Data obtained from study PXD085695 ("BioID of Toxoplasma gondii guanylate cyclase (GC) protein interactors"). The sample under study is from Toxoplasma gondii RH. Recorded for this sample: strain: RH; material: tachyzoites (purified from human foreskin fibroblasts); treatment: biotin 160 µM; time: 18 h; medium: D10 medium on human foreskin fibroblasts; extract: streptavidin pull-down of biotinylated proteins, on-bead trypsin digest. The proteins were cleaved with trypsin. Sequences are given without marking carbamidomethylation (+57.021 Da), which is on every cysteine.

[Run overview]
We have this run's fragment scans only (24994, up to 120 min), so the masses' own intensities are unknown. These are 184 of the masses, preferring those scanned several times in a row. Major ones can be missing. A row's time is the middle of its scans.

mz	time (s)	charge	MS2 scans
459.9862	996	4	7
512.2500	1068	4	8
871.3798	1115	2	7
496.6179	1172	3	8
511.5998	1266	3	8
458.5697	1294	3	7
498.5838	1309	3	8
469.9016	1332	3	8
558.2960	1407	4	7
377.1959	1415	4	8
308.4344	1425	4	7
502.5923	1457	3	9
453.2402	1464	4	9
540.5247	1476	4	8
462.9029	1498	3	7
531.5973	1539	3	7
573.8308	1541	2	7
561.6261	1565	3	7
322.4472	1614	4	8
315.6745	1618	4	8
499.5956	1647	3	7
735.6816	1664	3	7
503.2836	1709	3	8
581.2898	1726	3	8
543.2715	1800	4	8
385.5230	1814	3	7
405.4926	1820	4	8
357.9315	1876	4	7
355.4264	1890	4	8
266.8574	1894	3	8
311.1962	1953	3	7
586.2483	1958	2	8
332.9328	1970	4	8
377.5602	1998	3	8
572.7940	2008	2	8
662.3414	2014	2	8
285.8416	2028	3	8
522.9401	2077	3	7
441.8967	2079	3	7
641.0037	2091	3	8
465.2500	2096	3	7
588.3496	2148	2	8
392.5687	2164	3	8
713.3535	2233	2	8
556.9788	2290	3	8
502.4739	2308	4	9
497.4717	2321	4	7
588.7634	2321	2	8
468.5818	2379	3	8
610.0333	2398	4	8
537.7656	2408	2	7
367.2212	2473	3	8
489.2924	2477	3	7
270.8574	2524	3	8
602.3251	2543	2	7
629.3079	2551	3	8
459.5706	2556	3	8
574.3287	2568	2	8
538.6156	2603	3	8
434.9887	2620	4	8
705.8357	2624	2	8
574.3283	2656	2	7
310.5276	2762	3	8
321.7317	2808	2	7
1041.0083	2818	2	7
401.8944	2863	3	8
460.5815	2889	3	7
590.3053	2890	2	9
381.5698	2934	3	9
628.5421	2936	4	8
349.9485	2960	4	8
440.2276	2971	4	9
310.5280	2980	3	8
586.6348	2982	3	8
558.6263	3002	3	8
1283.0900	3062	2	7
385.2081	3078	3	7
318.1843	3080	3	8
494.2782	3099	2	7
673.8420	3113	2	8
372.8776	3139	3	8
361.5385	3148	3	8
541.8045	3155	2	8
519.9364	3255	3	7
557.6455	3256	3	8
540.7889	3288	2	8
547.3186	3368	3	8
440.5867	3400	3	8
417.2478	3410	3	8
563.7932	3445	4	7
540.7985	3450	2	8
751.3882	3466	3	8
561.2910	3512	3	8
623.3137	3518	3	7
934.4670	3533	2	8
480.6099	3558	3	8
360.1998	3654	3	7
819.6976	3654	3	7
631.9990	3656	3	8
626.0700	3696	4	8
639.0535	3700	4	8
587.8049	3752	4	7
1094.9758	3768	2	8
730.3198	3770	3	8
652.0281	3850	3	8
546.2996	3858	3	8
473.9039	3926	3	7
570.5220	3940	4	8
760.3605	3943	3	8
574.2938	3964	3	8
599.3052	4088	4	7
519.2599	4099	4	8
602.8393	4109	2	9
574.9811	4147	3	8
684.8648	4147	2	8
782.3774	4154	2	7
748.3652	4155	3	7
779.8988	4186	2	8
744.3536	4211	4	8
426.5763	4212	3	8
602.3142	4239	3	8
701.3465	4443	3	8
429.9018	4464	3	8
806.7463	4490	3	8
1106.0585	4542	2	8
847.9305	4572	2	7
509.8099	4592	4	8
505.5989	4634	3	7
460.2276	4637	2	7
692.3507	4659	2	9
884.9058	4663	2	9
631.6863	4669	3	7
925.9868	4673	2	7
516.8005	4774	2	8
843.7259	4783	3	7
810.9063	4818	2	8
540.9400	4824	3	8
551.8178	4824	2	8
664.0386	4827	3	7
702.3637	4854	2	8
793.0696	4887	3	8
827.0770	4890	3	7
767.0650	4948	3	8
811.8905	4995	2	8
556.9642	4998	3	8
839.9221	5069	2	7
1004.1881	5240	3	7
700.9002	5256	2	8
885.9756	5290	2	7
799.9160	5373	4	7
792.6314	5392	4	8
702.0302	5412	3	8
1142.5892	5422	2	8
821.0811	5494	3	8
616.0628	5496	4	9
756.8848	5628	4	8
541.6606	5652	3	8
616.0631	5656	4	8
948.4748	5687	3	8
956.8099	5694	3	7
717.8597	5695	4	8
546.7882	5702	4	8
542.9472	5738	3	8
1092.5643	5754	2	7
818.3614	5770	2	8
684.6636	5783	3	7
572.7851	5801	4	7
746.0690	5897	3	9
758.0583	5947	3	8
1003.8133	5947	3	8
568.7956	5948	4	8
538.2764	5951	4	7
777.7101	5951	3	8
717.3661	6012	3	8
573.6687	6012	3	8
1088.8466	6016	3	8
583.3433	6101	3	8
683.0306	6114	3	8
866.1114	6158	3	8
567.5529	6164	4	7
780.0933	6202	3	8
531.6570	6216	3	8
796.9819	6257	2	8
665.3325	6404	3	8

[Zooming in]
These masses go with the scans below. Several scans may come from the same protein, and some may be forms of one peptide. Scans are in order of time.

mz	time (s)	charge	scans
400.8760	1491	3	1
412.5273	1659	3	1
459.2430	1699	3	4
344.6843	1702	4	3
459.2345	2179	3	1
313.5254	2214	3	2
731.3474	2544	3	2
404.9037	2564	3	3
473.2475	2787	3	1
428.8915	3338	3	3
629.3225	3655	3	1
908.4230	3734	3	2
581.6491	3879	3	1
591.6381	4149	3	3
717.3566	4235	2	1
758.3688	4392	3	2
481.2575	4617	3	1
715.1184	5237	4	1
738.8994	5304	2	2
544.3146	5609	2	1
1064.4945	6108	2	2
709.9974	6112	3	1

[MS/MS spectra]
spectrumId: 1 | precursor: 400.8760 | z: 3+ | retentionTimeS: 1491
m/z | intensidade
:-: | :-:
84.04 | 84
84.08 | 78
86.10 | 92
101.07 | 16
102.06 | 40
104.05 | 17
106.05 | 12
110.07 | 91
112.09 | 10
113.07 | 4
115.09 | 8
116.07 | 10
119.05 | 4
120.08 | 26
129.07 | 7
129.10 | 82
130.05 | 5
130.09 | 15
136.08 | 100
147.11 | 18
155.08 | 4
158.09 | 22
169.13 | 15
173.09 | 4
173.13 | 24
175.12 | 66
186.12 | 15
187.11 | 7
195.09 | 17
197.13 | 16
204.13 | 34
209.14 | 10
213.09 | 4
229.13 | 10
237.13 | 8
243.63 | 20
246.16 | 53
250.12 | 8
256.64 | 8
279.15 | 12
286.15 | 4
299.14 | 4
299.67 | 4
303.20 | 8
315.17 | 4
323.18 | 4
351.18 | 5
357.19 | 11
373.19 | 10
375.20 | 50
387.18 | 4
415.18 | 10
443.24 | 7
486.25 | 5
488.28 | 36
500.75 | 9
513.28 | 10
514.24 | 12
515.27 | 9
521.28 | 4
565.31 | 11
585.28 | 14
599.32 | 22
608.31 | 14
Possible sequences:
#1 YGHGVAQLEAR (confidence 0.99)
Peak labels: {"y1": 175.12, "y2": 246.16, "y3": 375.20, "y4": 488.28, "b4": 415.18, "b5": 514.24, "b6": 585.28, "y1-NH3": 158.09, "y2-NH3": 229.13, "y3-H2O": 357.19, "y5-NH3": 599.32, "y5-H2O++": 299.67, "a4": 387.18, "a5": 486.25, "internal-GH": 195.09, "internal-GHGV": 351.18, "immonium E-H2O": 84.04, "immonium L/I": 86.10, "immonium Q": 101.07, "immonium E": 102.06, "immonium H": 110.07, "immonium R-NH3": 112.09, "immonium Y": 136.08}

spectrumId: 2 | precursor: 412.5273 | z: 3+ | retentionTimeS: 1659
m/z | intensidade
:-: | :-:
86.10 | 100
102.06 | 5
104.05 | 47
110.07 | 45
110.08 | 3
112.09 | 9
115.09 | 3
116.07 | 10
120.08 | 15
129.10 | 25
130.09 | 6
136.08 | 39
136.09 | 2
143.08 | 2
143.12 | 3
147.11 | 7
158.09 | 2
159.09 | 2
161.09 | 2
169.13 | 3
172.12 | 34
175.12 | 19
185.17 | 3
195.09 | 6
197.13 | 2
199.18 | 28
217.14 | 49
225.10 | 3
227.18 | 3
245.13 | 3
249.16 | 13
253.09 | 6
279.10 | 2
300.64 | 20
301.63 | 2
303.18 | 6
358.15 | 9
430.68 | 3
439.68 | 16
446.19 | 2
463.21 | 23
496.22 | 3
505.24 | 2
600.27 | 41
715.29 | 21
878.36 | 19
Possible sequences:
#1 MLIYDHCQR (confidence 0.99)
Peak labels: {"y1": 175.12, "y2": 303.18, "y3": 463.21, "y4": 600.27, "y4++": 300.64, "y5": 715.29, "y5++": 358.15, "y6": 878.36, "y6++": 439.68, "y7++": 496.22, "b2": 245.13, "y1-NH3": 158.09, "y3-NH3": 446.19, "y6-H2O++": 430.68, "a2": 217.14, "internal-LI-CO": 199.18, "internal-DH-CO": 225.10, "internal-LI": 227.18, "internal-DH": 253.09, "internal-YD": 279.10, "immonium L/I": 86.10, "immonium M": 104.05, "immonium H": 110.07, "immonium R-NH3": 112.09, "immonium Y": 136.08}

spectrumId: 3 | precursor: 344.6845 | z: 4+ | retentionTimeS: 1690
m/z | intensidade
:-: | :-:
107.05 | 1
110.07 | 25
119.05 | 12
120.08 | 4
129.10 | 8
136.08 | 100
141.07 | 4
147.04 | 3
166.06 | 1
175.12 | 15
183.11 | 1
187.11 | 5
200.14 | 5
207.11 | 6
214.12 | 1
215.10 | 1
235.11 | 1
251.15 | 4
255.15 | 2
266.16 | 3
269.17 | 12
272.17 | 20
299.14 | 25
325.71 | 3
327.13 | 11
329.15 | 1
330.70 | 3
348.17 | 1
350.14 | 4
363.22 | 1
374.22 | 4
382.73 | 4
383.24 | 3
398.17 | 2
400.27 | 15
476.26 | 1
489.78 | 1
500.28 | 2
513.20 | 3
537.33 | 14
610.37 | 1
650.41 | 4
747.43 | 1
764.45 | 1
Possible sequences:
#1 YYADVNLHKPR (confidence 0.99)
Peak labels: {"y1": 175.12, "y2": 272.17, "y3": 400.27, "y4": 537.33, "y4++": 269.17, "y5": 650.41, "y5++": 325.71, "y6": 764.45, "y6++": 382.73, "y8++": 489.78, "b2": 327.13, "b3": 398.17, "b4": 513.20, "y2-NH3": 255.15, "y3-NH3": 383.24, "y6-NH3": 747.43, "y6-NH3++": 374.22, "a2": 299.14, "internal-DV-CO": 187.11, "internal-YA-CO": 207.11, "internal-VN": 214.12, "internal-DV": 215.10, "internal-YA": 235.11, "internal-LH": 251.15, "internal-HK": 266.16, "internal-DVN": 329.15, "internal-YAD": 350.14, "internal-HKP": 363.22, "immonium H": 110.07, "immonium Y": 136.08}

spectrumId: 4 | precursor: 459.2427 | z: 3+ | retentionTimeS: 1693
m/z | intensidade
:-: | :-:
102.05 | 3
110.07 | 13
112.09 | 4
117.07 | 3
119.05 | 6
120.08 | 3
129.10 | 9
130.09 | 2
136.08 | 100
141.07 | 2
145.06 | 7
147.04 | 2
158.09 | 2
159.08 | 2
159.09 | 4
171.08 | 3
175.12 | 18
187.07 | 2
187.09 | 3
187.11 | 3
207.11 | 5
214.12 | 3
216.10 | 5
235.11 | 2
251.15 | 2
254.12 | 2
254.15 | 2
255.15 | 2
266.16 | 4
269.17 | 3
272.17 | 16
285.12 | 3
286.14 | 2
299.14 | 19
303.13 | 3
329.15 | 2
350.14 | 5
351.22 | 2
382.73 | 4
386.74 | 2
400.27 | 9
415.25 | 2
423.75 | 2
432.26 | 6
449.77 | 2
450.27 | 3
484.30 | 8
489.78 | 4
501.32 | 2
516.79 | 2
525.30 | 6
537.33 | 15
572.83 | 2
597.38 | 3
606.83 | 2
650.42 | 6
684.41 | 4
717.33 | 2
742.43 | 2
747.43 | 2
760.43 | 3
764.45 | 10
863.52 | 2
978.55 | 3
The same neutral mass as scan 3, at another charge and at about the same time. The peaks in common include scan 3's y2, y3, y4, y4++, y5, y6, y6++ and y8++.
Possible sequences:
#1 YYADVNLHKPR (confidence 0.99)
Peak labels: {"y1": 175.12, "y2": 272.17, "y3": 400.27, "y4": 537.33, "y4++": 269.17, "y5": 650.42, "y6": 764.45, "y6++": 382.73, "y7": 863.52, "y7++": 432.26, "y8": 978.55, "y8++": 489.78, "y9++": 525.30, "y10++": 606.83, "y1-NH3": 158.09, "y2-NH3": 255.15, "y6-NH3": 747.43, "y7-NH3++": 423.75, "y9-NH3++": 516.79, "a2": 299.14, "internal-AD-CO": 159.08, "internal-AD": 187.07, "internal-YA-CO": 207.11, "internal-VN": 214.12, "internal-YA": 235.11, "internal-LH": 251.15, "internal-HK": 266.16, "internal-ADV": 286.14, "internal-DVN": 329.15, "internal-YAD": 350.14, "immonium H": 110.07, "immonium R-NH3": 112.09, "immonium Y": 136.08}

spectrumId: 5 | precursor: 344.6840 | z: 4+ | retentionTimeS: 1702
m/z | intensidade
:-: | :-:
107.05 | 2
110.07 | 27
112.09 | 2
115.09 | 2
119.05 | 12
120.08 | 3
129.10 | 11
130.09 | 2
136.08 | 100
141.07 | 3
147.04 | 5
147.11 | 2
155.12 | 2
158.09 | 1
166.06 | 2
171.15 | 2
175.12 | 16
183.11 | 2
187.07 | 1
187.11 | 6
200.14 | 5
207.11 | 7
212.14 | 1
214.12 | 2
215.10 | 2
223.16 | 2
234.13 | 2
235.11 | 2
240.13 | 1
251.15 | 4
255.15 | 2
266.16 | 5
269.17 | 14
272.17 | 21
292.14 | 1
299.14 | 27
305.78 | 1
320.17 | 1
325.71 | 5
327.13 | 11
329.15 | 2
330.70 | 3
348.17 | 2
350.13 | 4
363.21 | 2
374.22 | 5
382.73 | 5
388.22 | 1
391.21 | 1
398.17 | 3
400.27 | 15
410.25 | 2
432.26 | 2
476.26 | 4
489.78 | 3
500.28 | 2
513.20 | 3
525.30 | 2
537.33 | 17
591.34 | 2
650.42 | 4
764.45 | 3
The same neutral mass as scan 4, in a different charge state and at about the same time. Recurring here: that scan's y4, y4++, y5, y6, y6++, y7++, y8++ and y9++.
Possible sequences:
#1 YYADVNLHKPR (confidence 0.99)
Peak labels: {"y1": 175.12, "y2": 272.17, "y3": 400.27, "y4": 537.33, "y4++": 269.17, "y5": 650.42, "y5++": 325.71, "y6": 764.45, "y6++": 382.73, "y7++": 432.26, "y8++": 489.78, "y9++": 525.30, "b2": 327.13, "b3": 398.17, "b4": 513.20, "y1-NH3": 158.09, "y2-NH3": 255.15, "y6-NH3++": 374.22, "a2": 299.14, "internal-AD": 187.07, "internal-DV-CO": 187.11, "internal-YA-CO": 207.11, "internal-VN": 214.12, "internal-DV": 215.10, "internal-LH-CO": 223.16, "internal-YA": 235.11, "internal-LH": 251.15, "internal-HK": 266.16, "internal-DVN": 329.15, "internal-YAD": 350.13, "internal-HKP": 363.21, "immonium H": 110.07, "immonium R-NH3": 112.09, "immonium Y": 136.08}

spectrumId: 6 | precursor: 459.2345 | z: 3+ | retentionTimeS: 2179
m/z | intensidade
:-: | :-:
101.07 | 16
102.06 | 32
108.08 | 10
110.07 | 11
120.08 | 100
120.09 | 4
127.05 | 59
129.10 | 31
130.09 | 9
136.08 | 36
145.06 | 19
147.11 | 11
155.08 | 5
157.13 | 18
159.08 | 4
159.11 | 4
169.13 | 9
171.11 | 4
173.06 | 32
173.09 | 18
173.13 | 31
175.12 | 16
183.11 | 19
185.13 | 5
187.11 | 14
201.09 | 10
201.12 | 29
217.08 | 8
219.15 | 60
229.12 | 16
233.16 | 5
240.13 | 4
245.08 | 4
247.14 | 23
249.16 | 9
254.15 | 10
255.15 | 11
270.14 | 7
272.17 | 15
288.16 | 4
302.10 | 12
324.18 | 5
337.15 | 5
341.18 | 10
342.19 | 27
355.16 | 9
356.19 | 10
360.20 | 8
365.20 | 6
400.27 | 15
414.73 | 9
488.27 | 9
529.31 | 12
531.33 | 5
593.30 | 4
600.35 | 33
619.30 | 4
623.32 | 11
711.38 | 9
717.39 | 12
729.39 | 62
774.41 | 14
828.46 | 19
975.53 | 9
Possible sequences:
#1 GDEVFVEAEKPR (confidence 0.99)
Peak labels: {"y1": 175.12, "y2": 272.17, "y3": 400.27, "y4": 529.31, "y5": 600.35, "y6": 729.39, "y6++": 365.20, "y7": 828.46, "y7++": 414.73, "y8": 975.53, "y8++": 488.27, "b2": 173.06, "b3": 302.10, "y6-H2O": 711.38, "y6-H2O++": 356.19, "a2": 145.06, "immonium E": 102.06, "immonium F": 120.08}

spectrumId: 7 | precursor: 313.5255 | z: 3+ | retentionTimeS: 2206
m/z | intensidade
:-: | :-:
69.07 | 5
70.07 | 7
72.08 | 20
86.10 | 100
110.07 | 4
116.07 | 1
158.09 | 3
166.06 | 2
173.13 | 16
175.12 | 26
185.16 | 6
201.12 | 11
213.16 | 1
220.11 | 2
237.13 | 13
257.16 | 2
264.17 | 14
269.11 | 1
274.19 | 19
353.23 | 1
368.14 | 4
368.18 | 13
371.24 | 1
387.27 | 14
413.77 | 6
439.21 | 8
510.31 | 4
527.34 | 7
Possible sequences:
#1 VHMAIIVR (confidence 0.99)
Peak labels: {"y1": 175.12, "y2": 274.19, "y3": 387.27, "b2": 237.13, "b4": 439.21, "b4++": 220.11, "y1-NH3": 158.09, "y2-NH3": 257.16, "internal-IV-CO": 185.16, "internal-IV": 213.16, "internal-HM": 269.11, "immonium V": 72.08, "immonium L/I": 86.10, "immonium H": 110.07}

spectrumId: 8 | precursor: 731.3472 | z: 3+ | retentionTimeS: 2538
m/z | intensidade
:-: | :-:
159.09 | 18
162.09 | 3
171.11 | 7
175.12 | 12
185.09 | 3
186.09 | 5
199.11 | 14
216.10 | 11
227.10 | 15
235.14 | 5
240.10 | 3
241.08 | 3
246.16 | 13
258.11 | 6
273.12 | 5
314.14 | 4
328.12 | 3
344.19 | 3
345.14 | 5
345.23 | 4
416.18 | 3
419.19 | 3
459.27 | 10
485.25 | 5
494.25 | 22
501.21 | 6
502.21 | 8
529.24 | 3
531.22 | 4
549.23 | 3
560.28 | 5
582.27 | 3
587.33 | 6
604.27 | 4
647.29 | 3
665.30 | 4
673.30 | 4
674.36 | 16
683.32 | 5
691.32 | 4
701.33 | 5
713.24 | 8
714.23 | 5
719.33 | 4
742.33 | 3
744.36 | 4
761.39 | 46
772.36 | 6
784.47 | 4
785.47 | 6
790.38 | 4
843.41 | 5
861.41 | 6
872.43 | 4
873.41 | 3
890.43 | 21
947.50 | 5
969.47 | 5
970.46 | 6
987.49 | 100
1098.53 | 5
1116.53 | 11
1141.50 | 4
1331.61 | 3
Possible sequences:
#1 GLSGGPSYAASQEPESSQNVAR (confidence 0.99)
Peak labels: {"y1": 175.12, "y2": 246.16, "y3": 345.23, "y4": 459.27, "y5": 587.33, "y6": 674.36, "y7": 761.39, "y8": 890.43, "y9": 987.49, "y9++": 494.25, "y10": 1116.53, "y12": 1331.61, "b2": 171.11, "b9": 790.38, "b10": 861.41, "y7-NH3": 744.36, "y8-H2O": 872.43, "y8-NH3": 873.41, "y9-H2O": 969.47, "y9-NH3": 970.46, "y9-H2O++": 485.25, "y10-H2O": 1098.53, "b8-H2O": 701.33, "b9-H2O": 772.36, "b10-H2O": 843.41, "internal-PS": 185.09, "internal-EP-CO": 199.11, "internal-SQ": 216.10, "internal-EP": 227.10, "internal-QE-H2O": 240.10, "internal-QE": 258.11, "internal-PES": 314.14, "internal-SQE": 345.14, "internal-ASQE": 416.18, "internal-PSYA": 419.19}

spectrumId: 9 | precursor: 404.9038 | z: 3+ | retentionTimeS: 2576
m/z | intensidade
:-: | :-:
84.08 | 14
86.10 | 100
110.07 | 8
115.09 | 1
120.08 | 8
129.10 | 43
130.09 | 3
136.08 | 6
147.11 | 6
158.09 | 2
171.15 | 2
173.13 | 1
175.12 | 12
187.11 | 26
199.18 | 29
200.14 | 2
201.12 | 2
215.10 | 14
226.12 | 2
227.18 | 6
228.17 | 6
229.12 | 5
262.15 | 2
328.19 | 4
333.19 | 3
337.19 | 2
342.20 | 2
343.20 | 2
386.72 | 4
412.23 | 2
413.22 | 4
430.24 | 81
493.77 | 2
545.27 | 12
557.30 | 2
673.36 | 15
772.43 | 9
Possible sequences:
#1 LLDVVKDPASR (confidence 0.99)
Peak labels: {"y1": 175.12, "y2": 262.15, "y3": 333.19, "y4": 430.24, "y5": 545.27, "y6": 673.36, "y6++": 337.19, "y7": 772.43, "y7++": 386.72, "y9++": 493.77, "b2": 227.18, "b3": 342.20, "y1-NH3": 158.09, "y4-H2O": 412.23, "y4-NH3": 413.22, "a2": 199.18, "internal-DV-CO": 187.11, "internal-LD-CO": 201.12, "internal-DV": 215.10, "internal-VK": 228.17, "internal-LD": 229.12, "internal-LDV": 328.19, "internal-VKD": 343.20, "immonium K-NH3": 84.08, "immonium L/I": 86.10}

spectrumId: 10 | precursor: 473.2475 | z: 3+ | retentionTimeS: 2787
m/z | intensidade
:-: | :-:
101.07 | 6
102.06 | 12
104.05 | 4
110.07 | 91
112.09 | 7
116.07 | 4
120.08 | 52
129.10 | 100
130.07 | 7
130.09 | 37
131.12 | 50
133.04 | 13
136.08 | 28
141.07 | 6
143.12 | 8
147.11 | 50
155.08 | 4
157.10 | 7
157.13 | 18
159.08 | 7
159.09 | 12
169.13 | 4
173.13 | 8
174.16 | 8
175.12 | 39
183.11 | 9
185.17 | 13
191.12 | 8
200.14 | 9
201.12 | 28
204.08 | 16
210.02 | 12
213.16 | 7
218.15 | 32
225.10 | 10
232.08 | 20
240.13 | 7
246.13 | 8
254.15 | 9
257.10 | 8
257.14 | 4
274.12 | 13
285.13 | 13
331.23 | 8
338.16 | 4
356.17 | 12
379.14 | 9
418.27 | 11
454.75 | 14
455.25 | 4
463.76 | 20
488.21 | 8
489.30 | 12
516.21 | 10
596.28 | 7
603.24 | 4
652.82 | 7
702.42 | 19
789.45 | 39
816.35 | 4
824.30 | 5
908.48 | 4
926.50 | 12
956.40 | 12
Possible sequences:
#1 LCAFHSGGVASLAK (confidence 0.99)
Peak labels: {"y1": 147.11, "y2": 218.15, "y3": 331.23, "y4": 418.27, "y5": 489.30, "y8": 702.42, "y9": 789.45, "y10": 926.50, "y10++": 463.76, "y13++": 652.82, "b2": 274.12, "y1-H2O": 129.10, "y1-NH3": 130.09, "y2-H2O": 200.14, "y2-NH3": 201.12, "y10-H2O++": 454.75, "y10-NH3++": 455.25, "a2": 246.13, "internal-AS-H2O": 141.07, "internal-GV": 157.10, "internal-AS": 159.08, "internal-CA-CO": 204.08, "internal-HS": 225.10, "internal-CA": 232.08, "internal-FH-CO": 257.14, "internal-FH": 285.13, "internal-AFH": 356.17, "internal-CAF": 379.14, "immonium H": 110.07, "immonium F": 120.08, "immonium C(cam)": 133.04}

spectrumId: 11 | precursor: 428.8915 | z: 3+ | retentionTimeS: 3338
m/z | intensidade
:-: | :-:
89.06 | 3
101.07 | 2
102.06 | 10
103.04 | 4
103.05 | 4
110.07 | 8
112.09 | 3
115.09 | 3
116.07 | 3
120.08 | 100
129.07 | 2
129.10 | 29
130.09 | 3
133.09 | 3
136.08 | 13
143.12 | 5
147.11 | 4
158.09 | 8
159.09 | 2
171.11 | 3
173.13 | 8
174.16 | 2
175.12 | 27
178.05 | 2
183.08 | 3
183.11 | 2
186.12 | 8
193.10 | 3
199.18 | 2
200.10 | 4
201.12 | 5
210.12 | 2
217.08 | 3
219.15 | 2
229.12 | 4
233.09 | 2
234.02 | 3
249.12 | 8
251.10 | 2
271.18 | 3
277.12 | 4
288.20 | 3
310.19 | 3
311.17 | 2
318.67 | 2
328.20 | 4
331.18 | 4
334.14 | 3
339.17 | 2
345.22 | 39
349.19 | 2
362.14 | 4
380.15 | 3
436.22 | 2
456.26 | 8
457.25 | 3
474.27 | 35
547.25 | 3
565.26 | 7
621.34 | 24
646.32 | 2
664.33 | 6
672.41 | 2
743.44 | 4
Possible sequences:
#1 GKYSEVFEGLR (confidence 0.99)
Peak labels: {"y1": 175.12, "y2": 288.20, "y3": 345.22, "y4": 474.27, "y5": 621.34, "y5++": 311.17, "b2": 186.12, "b3": 349.19, "b4": 436.22, "b5": 565.26, "b6": 664.33, "y1-NH3": 158.09, "y2-NH3": 271.18, "y3-NH3": 328.20, "y4-H2O": 456.26, "b3-H2O": 331.18, "b5-H2O": 547.25, "b6-H2O": 646.32, "internal-GL-CO": 143.12, "internal-GL": 171.11, "internal-EV-CO": 201.12, "internal-SE": 217.08, "internal-EV": 229.12, "internal-YS-H2O": 233.09, "internal-FE-CO": 249.12, "internal-YS": 251.10, "internal-FE": 277.12, "internal-FEG": 334.14, "internal-YSE-H2O": 362.14, "internal-YSE": 380.15, "immonium E": 102.06, "immonium R-NH3": 112.09, "immonium F": 120.08, "immonium Y": 136.08}

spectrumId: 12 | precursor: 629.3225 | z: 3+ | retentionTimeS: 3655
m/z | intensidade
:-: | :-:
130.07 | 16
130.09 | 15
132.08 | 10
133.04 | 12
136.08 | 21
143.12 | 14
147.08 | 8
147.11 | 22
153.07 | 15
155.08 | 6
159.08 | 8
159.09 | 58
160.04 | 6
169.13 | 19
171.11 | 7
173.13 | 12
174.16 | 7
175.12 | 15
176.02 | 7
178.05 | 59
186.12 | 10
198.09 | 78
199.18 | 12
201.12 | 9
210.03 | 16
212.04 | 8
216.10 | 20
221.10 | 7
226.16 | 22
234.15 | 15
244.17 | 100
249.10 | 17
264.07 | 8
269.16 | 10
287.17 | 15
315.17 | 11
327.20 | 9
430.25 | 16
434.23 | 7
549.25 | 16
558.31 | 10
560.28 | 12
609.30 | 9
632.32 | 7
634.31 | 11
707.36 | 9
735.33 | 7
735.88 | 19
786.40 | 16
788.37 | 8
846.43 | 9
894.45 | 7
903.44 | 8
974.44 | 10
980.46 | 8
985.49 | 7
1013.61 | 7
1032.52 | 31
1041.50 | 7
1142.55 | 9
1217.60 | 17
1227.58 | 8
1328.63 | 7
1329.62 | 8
Possible sequences:
#1 GSAVTGPVGKECAELWPK (confidence 0.99)
Peak labels: {"y1": 147.11, "y2": 244.17, "y3": 430.25, "y7": 903.44, "y10": 1217.60, "y10++": 609.30, "y12++": 707.36, "y13++": 735.88, "y14++": 786.40, "b3": 216.10, "b4": 315.17, "y1-NH3": 130.09, "y2-H2O": 226.16, "b3-H2O": 198.09, "a4": 287.17, "internal-AV-CO": 143.12, "internal-GP": 155.08, "internal-SA": 159.08, "internal-AV": 171.11, "internal-VT-CO": 173.13, "internal-GK": 186.12, "internal-VT": 201.12, "immonium C(cam)": 133.04, "immonium W": 159.09}

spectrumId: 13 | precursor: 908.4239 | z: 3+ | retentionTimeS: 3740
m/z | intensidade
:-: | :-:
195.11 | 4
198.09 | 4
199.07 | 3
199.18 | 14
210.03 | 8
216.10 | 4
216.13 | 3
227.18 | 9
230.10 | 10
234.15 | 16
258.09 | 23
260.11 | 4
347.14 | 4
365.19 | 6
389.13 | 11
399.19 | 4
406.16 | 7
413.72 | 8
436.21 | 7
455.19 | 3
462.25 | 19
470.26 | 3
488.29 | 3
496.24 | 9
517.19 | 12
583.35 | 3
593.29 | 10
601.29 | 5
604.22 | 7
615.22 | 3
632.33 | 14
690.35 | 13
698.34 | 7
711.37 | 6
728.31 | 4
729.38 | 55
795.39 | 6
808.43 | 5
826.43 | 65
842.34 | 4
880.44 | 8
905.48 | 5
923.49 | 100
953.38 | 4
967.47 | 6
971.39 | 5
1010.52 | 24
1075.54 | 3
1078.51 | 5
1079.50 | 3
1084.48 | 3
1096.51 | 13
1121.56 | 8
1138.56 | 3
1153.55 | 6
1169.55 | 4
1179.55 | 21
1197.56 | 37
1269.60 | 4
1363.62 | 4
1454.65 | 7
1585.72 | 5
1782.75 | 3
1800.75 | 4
Possible sequences:
#1 LLENLCHSETPCMQSPPPPVSDSK (confidence 0.99)
Peak labels: {"y2": 234.15, "y4": 436.21, "y6": 632.33, "y7": 729.38, "y7++": 365.19, "y8": 826.43, "y8++": 413.72, "y9": 923.49, "y9++": 462.25, "y10": 1010.52, "b2": 227.18, "b4": 470.26, "b5": 583.35, "b7": 880.44, "b8": 967.47, "b9": 1096.51, "b10": 1197.56, "b12": 1454.65, "y2-H2O": 216.13, "y7-H2O": 711.37, "y8-H2O": 808.43, "y9-H2O": 905.48, "b9-H2O": 1078.51, "b10-H2O": 1179.55, "a2": 199.18, "internal-PP": 195.11, "internal-QS-H2O": 198.09, "internal-QS": 216.10, "internal-PC-CO": 230.10, "internal-PC": 258.09, "internal-MQ": 260.11, "internal-MQS": 347.14, "internal-PCM": 389.13, "internal-PVSD": 399.19, "internal-HSET": 455.19, "internal-PPPPV": 488.29, "internal-PPVSD": 496.24, "internal-PCMQ": 517.19, "internal-PPPVSD": 593.29, "internal-PCMQS": 604.22}

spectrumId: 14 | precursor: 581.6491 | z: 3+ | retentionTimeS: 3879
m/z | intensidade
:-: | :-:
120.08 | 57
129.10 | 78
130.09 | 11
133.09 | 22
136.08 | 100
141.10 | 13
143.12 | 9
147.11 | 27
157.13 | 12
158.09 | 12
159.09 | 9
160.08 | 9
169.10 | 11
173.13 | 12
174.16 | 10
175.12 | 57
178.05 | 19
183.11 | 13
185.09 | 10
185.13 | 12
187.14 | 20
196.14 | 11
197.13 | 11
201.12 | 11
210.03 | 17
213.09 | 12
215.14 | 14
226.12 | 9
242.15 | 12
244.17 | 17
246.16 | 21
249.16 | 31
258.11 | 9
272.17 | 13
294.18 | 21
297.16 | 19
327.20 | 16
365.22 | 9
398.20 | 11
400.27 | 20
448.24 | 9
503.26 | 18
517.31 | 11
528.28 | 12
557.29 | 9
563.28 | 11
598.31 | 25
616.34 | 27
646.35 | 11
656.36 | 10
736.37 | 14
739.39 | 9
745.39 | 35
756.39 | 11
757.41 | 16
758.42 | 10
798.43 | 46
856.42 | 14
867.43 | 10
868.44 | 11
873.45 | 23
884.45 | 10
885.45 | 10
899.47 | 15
Possible sequences:
#1 ADKEIVTLQELQEAR (confidence 0.99)
Peak labels: {"y1": 175.12, "y2": 246.16, "y4": 503.26, "y5": 616.34, "y6": 745.39, "y7": 873.45, "b5": 557.29, "b6": 656.36, "b7": 757.41, "y1-NH3": 158.09, "y7-NH3": 856.42, "b3-H2O": 297.16, "b7-H2O": 739.39}

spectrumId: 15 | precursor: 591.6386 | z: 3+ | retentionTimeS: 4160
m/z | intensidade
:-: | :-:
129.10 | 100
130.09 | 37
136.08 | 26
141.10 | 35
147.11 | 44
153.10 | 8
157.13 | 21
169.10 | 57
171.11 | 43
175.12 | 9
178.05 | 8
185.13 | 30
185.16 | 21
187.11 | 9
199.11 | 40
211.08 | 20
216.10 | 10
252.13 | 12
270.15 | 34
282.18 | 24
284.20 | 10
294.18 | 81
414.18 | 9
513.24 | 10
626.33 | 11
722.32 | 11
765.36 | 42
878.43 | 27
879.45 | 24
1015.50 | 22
Possible sequences:
#1 TPALVFEHINNQDFK (confidence 0.99)
Peak labels: {"y1": 147.11, "y2": 294.18, "y6": 765.36, "y7": 878.43, "y8": 1015.50, "b2": 199.11, "b3": 270.15, "y1-H2O": 129.10, "y1-NH3": 130.09, "b3-H2O": 252.13, "a2": 171.11, "internal-PA-CO": 141.10, "internal-AL-CO": 157.13, "internal-PA": 169.10, "internal-AL": 185.13, "internal-PAL": 282.18, "internal-ALV": 284.20, "internal-FEH": 414.18, "internal-VFEH": 513.24}

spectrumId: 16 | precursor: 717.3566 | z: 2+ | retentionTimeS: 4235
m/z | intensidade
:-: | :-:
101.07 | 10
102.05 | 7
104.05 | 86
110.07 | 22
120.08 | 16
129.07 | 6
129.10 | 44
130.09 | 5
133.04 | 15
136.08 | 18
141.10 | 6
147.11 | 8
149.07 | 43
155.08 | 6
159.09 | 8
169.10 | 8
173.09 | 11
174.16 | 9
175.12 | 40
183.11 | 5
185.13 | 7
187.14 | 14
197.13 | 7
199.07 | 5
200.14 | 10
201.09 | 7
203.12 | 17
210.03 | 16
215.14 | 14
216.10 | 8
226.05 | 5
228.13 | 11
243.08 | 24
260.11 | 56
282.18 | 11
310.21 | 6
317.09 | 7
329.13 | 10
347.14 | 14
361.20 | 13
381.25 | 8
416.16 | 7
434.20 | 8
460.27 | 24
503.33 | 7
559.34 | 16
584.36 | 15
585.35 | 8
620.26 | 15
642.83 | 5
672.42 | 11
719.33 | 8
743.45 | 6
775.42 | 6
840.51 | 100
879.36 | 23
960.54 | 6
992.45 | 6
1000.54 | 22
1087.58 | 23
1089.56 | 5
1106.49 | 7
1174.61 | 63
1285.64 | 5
Possible sequences:
#1 MQSSCPALVVWR (confidence 0.99)
Peak labels: {"y1": 175.12, "y2": 361.20, "y3": 460.27, "y4": 559.34, "y5": 672.42, "y6": 743.45, "y7": 840.51, "y8": 1000.54, "y9": 1087.58, "y10": 1174.61, "b2": 260.11, "b3": 347.14, "y11-NH3": 1285.64, "y11-H2O++": 642.83, "b2-NH3": 243.08, "b3-H2O": 329.13, "b4-H2O": 416.16, "internal-PA-CO": 141.10, "internal-PA": 169.10, "internal-AL": 185.13, "internal-QS": 216.10, "internal-PAL": 282.18, "internal-PALV": 381.25, "immonium Q": 101.07, "immonium M": 104.05, "immonium C(cam)": 133.04, "immonium W": 159.09}

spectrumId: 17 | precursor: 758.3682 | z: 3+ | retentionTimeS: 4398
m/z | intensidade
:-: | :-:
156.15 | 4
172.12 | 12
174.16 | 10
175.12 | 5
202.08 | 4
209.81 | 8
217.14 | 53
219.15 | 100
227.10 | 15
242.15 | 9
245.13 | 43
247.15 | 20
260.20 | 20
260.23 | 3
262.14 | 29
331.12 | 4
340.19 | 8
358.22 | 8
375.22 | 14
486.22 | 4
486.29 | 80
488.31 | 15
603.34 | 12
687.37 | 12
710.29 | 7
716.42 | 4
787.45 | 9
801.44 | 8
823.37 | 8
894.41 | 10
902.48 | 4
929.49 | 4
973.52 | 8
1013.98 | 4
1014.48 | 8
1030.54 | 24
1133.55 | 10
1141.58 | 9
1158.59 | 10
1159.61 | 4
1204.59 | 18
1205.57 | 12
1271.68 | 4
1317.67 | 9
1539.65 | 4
Possible sequences:
#1 FVNSENQHLACADAIDLIDK (confidence 0.99)
Peak labels: {"y2": 262.14, "y3": 375.22, "y4": 488.31, "y5": 603.34, "y6": 716.42, "y7": 787.45, "y8": 902.48, "y9": 973.52, "y10": 1133.55, "y11": 1204.59, "y12": 1317.67, "y18++": 1013.98, "b2": 247.15, "b14-H2O": 1539.65, "a2": 219.15, "internal-NSE": 331.12}
Probable second peptide in the scan: MLIQTQDSIPEIK, charge 2, m/z 758.41; its peaks: b2 245.13, y2 260.20, b3 358.22, y4 486.29, y7 801.44, y8 929.49, y9 1030.54, y11 1271.68

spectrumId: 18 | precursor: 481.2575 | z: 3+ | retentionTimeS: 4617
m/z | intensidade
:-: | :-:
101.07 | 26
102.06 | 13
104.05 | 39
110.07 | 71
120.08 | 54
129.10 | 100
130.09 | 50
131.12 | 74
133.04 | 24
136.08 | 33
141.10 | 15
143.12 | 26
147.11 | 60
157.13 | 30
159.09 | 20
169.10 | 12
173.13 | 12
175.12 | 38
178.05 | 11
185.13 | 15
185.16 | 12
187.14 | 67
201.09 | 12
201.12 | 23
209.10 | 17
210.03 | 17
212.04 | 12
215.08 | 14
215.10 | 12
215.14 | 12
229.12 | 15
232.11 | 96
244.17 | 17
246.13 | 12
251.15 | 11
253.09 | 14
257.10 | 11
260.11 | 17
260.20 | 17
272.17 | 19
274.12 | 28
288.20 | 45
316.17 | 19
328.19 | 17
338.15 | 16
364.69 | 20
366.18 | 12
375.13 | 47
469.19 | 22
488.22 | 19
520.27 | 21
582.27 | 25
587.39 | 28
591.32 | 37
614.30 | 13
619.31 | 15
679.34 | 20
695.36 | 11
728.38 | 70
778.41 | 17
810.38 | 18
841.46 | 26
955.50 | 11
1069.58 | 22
Possible sequences:
#1 LCVDLIHAEMLK (confidence 0.99)
Peak labels: {"y1": 147.11, "y2": 260.20, "y5": 591.32, "y6": 728.38, "y6++": 364.69, "y7": 841.46, "y9": 1069.58, "b2": 274.12, "b4": 488.22, "y1-H2O": 129.10, "y1-NH3": 130.09, "a2": 246.13, "internal-VDL": 328.19, "internal-HAE": 338.15, "internal-CVD": 375.13, "internal-HAEM": 469.19, "immonium E": 102.06, "immonium M": 104.05, "immonium H": 110.07, "immonium C(cam)": 133.04}

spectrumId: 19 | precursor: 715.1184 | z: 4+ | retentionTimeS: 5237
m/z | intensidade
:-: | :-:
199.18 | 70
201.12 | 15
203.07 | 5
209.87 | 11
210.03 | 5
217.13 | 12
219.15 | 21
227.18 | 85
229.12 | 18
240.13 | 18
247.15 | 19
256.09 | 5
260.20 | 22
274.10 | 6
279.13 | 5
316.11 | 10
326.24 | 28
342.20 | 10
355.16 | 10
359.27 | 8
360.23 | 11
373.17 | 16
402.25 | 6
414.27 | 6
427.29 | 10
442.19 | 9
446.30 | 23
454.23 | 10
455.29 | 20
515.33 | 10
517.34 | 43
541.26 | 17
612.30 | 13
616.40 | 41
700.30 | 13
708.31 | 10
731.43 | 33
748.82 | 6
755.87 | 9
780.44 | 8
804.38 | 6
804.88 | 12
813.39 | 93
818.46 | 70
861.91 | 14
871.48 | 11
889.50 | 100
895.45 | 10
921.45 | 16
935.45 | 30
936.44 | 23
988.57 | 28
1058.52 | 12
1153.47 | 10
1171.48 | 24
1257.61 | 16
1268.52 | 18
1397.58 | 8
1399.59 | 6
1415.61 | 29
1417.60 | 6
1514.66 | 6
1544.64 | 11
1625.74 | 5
Possible sequences:
#1 LLVEPEKRDDAEDDPFVASDVASVLK (confidence 0.99)
Peak labels: {"y2": 260.20, "y3": 359.27, "y4": 446.30, "y5": 517.34, "y6": 616.40, "y7": 731.43, "y8": 818.46, "y9": 889.50, "y10": 988.57, "b2": 227.18, "b3": 326.24, "b4": 455.29, "b13++": 755.87, "b14++": 813.39, "b15++": 861.91, "b16++": 935.45, "y9-H2O": 871.48, "y23-H2O++": 1257.61, "b14-H2O++": 804.38, "b14-NH3++": 804.88, "a2": 199.18, "a4": 427.29, "internal-VE-CO": 201.12, "internal-SD": 203.07, "internal-FV-CO": 219.15, "internal-VE": 229.12, "internal-FV": 247.15, "internal-ASD-H2O": 256.09, "internal-ASD": 274.10, "internal-DAE": 316.11, "internal-LVE": 342.20, "internal-VASD": 373.17}

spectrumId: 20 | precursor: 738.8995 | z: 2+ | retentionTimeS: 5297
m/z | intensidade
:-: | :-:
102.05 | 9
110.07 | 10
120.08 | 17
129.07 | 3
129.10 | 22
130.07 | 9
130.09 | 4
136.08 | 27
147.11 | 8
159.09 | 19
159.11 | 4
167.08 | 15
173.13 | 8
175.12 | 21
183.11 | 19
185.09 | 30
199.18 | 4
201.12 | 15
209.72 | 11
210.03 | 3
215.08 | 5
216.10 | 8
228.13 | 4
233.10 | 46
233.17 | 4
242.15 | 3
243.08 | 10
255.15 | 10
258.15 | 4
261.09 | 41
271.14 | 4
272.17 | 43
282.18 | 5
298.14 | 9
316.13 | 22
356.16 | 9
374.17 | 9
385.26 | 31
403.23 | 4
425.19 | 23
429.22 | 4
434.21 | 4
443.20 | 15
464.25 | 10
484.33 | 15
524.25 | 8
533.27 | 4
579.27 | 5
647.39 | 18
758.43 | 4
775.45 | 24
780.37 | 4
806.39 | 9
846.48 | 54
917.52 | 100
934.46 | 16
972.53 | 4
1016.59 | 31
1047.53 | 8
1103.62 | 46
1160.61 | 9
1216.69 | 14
Possible sequences:
#1 EMLSVAAQYVLPR (confidence 0.99)
Peak labels: {"y1": 175.12, "y2": 272.17, "y3": 385.26, "y4": 484.33, "y5": 647.39, "y6": 775.45, "y7": 846.48, "y8": 917.52, "y9": 1016.59, "y10": 1103.62, "y11": 1216.69, "b2": 261.09, "b3": 374.17, "y2-NH3": 255.15, "y6-NH3": 758.43, "b2-H2O": 243.08, "b3-H2O": 356.16, "b4-H2O": 443.20, "a1": 102.05, "a2": 233.10, "internal-LS-CO": 173.13, "internal-LS-H2O": 183.11, "internal-LS": 201.12, "internal-VAA": 242.15, "internal-SVA": 258.15, "internal-AAQ": 271.14, "internal-AAQY": 434.21, "immonium Y": 136.08}

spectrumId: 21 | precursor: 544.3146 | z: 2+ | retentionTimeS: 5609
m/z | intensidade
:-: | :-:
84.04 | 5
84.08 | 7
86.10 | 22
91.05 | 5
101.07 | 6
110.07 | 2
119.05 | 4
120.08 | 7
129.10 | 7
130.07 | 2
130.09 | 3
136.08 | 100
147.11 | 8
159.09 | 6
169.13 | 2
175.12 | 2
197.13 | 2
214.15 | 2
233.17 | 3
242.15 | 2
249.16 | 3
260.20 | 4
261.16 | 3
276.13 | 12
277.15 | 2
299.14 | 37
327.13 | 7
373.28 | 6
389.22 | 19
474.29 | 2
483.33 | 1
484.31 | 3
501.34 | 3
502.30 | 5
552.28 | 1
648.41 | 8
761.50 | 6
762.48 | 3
Possible sequences:
#1 YYIFQILK (confidence 0.99)
Peak labels: {"y1": 147.11, "y2": 260.20, "y3": 373.28, "y4": 501.34, "y5": 648.41, "y6": 761.50, "b2": 327.13, "y1-H2O": 129.10, "y1-NH3": 130.09, "y4-H2O": 483.33, "y4-NH3": 484.31, "a2": 299.14, "internal-QI-CO": 214.15, "internal-IF-CO": 233.17, "internal-QI": 242.15, "internal-YI-CO": 249.16, "internal-IF": 261.16, "internal-FQ": 276.13, "internal-YI": 277.15, "internal-IFQ": 389.22, "internal-YIFQ": 552.28, "immonium Q-NH3": 84.04, "immonium K-NH3": 84.08, "immonium L/I": 86.10, "immonium Q": 101.07, "immonium F": 120.08, "immonium Y": 136.08}

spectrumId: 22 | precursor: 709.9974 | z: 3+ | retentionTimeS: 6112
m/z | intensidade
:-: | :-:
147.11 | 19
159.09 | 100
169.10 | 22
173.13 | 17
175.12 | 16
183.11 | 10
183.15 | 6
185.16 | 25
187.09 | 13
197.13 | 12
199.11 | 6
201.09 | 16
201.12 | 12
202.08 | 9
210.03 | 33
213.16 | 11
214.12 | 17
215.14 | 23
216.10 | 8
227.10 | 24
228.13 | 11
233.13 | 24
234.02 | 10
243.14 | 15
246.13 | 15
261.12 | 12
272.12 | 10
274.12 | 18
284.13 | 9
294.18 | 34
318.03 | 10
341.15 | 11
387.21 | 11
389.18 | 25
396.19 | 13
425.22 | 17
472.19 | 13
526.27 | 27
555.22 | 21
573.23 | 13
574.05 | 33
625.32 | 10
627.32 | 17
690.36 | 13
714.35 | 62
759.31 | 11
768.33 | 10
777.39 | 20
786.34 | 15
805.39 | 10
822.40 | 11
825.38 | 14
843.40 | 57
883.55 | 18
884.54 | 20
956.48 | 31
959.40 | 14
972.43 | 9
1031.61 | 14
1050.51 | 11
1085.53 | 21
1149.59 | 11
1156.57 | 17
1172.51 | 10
Possible sequences:
#1 AAAPEGGMTWAELESTTMFK (confidence 0.99)
Peak labels: {"y1": 147.11, "y2": 294.18, "y3": 425.22, "y4": 526.27, "y5": 627.32, "y6": 714.35, "y7": 843.40, "y8": 956.48, "y9": 1085.53, "y10": 1156.57, "b3": 214.12, "b9": 786.34, "b10": 972.43, "b12": 1172.51, "y7-H2O": 825.38, "b9-H2O": 768.33, "internal-AP": 169.10, "internal-PE-CO": 199.11, "internal-AE": 201.09, "internal-EL-CO": 215.14, "internal-PE": 227.10, "internal-EL": 243.14, "internal-PEG": 284.13, "internal-PEGG": 341.15, "internal-PEGGM": 472.19, "internal-PEGGMT": 573.23, "immonium W": 159.09}

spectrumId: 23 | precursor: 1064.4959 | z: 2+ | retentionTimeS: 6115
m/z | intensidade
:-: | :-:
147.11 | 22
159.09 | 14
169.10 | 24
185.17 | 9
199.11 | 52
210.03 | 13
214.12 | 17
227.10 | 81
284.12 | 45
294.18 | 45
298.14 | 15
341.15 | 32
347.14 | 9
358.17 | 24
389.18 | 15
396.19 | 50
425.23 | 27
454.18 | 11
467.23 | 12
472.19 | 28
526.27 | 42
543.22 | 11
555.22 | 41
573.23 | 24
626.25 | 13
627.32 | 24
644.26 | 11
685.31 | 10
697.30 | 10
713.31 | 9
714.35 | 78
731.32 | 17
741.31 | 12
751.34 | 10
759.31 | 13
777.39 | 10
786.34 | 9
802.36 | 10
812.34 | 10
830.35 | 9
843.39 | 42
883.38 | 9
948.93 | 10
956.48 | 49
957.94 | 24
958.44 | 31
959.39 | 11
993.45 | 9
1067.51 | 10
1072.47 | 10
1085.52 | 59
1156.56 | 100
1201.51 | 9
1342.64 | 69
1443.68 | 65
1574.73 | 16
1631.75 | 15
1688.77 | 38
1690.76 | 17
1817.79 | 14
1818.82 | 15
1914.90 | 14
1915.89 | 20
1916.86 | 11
The same neutral mass as scan 22, at another charge and at about the same time. Shared peaks include scan 22's y3, y4, y5, y6, y7, y8, y9 and y10.
Possible sequences:
#1 AAAPEGGMTWAELESTTMFK (confidence 0.99)
Peak labels: {"y1": 147.11, "y2": 294.18, "y3": 425.23, "y4": 526.27, "y5": 627.32, "y6": 714.35, "y7": 843.39, "y8": 956.48, "y9": 1085.52, "y10": 1156.56, "y11": 1342.64, "y12": 1443.68, "y13": 1574.73, "y14": 1631.75, "y15": 1688.77, "y17++": 957.94, "y18++": 993.45, "b3": 214.12, "y9-H2O": 1067.51, "y17-H2O++": 948.93, "internal-AP": 169.10, "internal-PE-CO": 199.11, "internal-PE": 227.10, "internal-PEG": 284.12, "internal-APE": 298.14, "internal-PEGG": 341.15, "internal-GGMT": 347.14, "internal-PEGGM": 472.19, "internal-PEGGMT": 573.23, "immonium W": 159.09, "y17++ iso1": 958.44}

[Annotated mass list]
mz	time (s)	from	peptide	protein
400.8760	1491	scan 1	YGHGVAQLEAR	Cell division protein, putative (A0A0F7UWQ2)
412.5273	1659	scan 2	MLIYDHCQR	non-specific serine/threonine protein kinase (B9QP11)
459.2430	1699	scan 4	YYADVNLHKPR	non-specific serine/threonine protein kinase (B9QP11)
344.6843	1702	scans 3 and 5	YYADVNLHKPR	non-specific serine/threonine protein kinase (B9QP11)
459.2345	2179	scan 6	GDEVFVEAEKPR	Signal recognition particle subunit SRP68 (A0A0F7UWW5)
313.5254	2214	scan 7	VHMAIIVR	60S ribosomal protein L23, putative (B9PK53)
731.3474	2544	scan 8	GLSGGPSYAASQEPESSQNVAR	non-specific serine/threonine protein kinase (B9QP11)
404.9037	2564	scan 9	LLDVVKDPASR	non-specific serine/threonine protein kinase (B9QP11)
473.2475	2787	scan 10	LCAFHSGGVASLAK	Signal recognition particle subunit SRP68 (A0A0F7UWW5)
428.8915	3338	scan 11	GKYSEVFEGLR	non-specific serine/threonine protein kinase (B9QP11)
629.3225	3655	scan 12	GSAVTGPVGKECAELWPK	60S ribosomal protein L23, putative (B9PK53)
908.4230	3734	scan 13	LLENLCHSETPCMQSPPPPVSDSK	Signal recognition particle subunit SRP68 (A0A0F7UWW5)
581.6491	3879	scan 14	ADKEIVTLQELQEAR	Cell division protein, putative (A0A0F7UWQ2)
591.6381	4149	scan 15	TPALVFEHINNQDFK	non-specific serine/threonine protein kinase (B9QP11)
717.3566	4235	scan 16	MQSSCPALVVWR	Signal recognition particle subunit SRP68 (A0A0F7UWW5)
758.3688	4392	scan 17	FVNSENQHLACADAIDLIDK	non-specific serine/threonine protein kinase (B9QP11)
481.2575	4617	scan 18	LCVDLIHAEMLK	Signal recognition particle subunit SRP68 (A0A0F7UWW5)
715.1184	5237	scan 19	LLVEPEKRDDAEDDPFVASDVASVLK	Peroxiredoxin family protein/glutaredoxin,putative (A0A125YPC3)
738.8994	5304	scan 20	EMLSVAAQYVLPR	Signal recognition particle subunit SRP68 (A0A0F7UWW5)
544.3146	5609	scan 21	YYIFQILK	non-specific serine/threonine protein kinase (B9QP11)
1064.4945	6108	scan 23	AAAPEGGMTWAELESTTMFK	Peroxiredoxin family protein/glutaredoxin,putative (A0A125YPC3)
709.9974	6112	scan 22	AAAPEGGMTWAELESTTMFK	Peroxiredoxin family protein/glutaredoxin,putative (A0A125YPC3)

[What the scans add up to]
- Scans 1 and 14: 2 peptides of Cell division protein, putative (BN1205_074980, A0A0F7UWQ2). These scans cover residues 692-706 and 773-783 of its 1250 residues.
- Scans 2, 3, 4, 5, 8, 9, 11, 15, 17 and 21: 8 peptides of non-specific serine/threonine protein kinase (BN1205_049920, B9QP11). These scans cover residues 115-147, 174-184, 291-316, 329-336 and 478-506 of its 539 residues.
- Scans 6, 10, 13, 16, 18 and 20: 6 peptides of Signal recognition particle subunit SRP68 (BN1205_076480, A0A0F7UWW5). These scans cover residues 129-152, 276-289, 307-330, 394-405 and 620-632 of its 678 residues.
- Scans 7 and 12: 2 peptides of 60S ribosomal protein L23, putative (BN1205_096100, B9PK53). These scans cover residues 75-82 and 113-130 of its 139 residues.
- Scans 19, 22 and 23: 2 peptides of Peroxiredoxin family protein/glutaredoxin,putative (BN1205_033835, A0A125YPC3). These scans cover residues 130-149 and 256-281 of its 292 residues.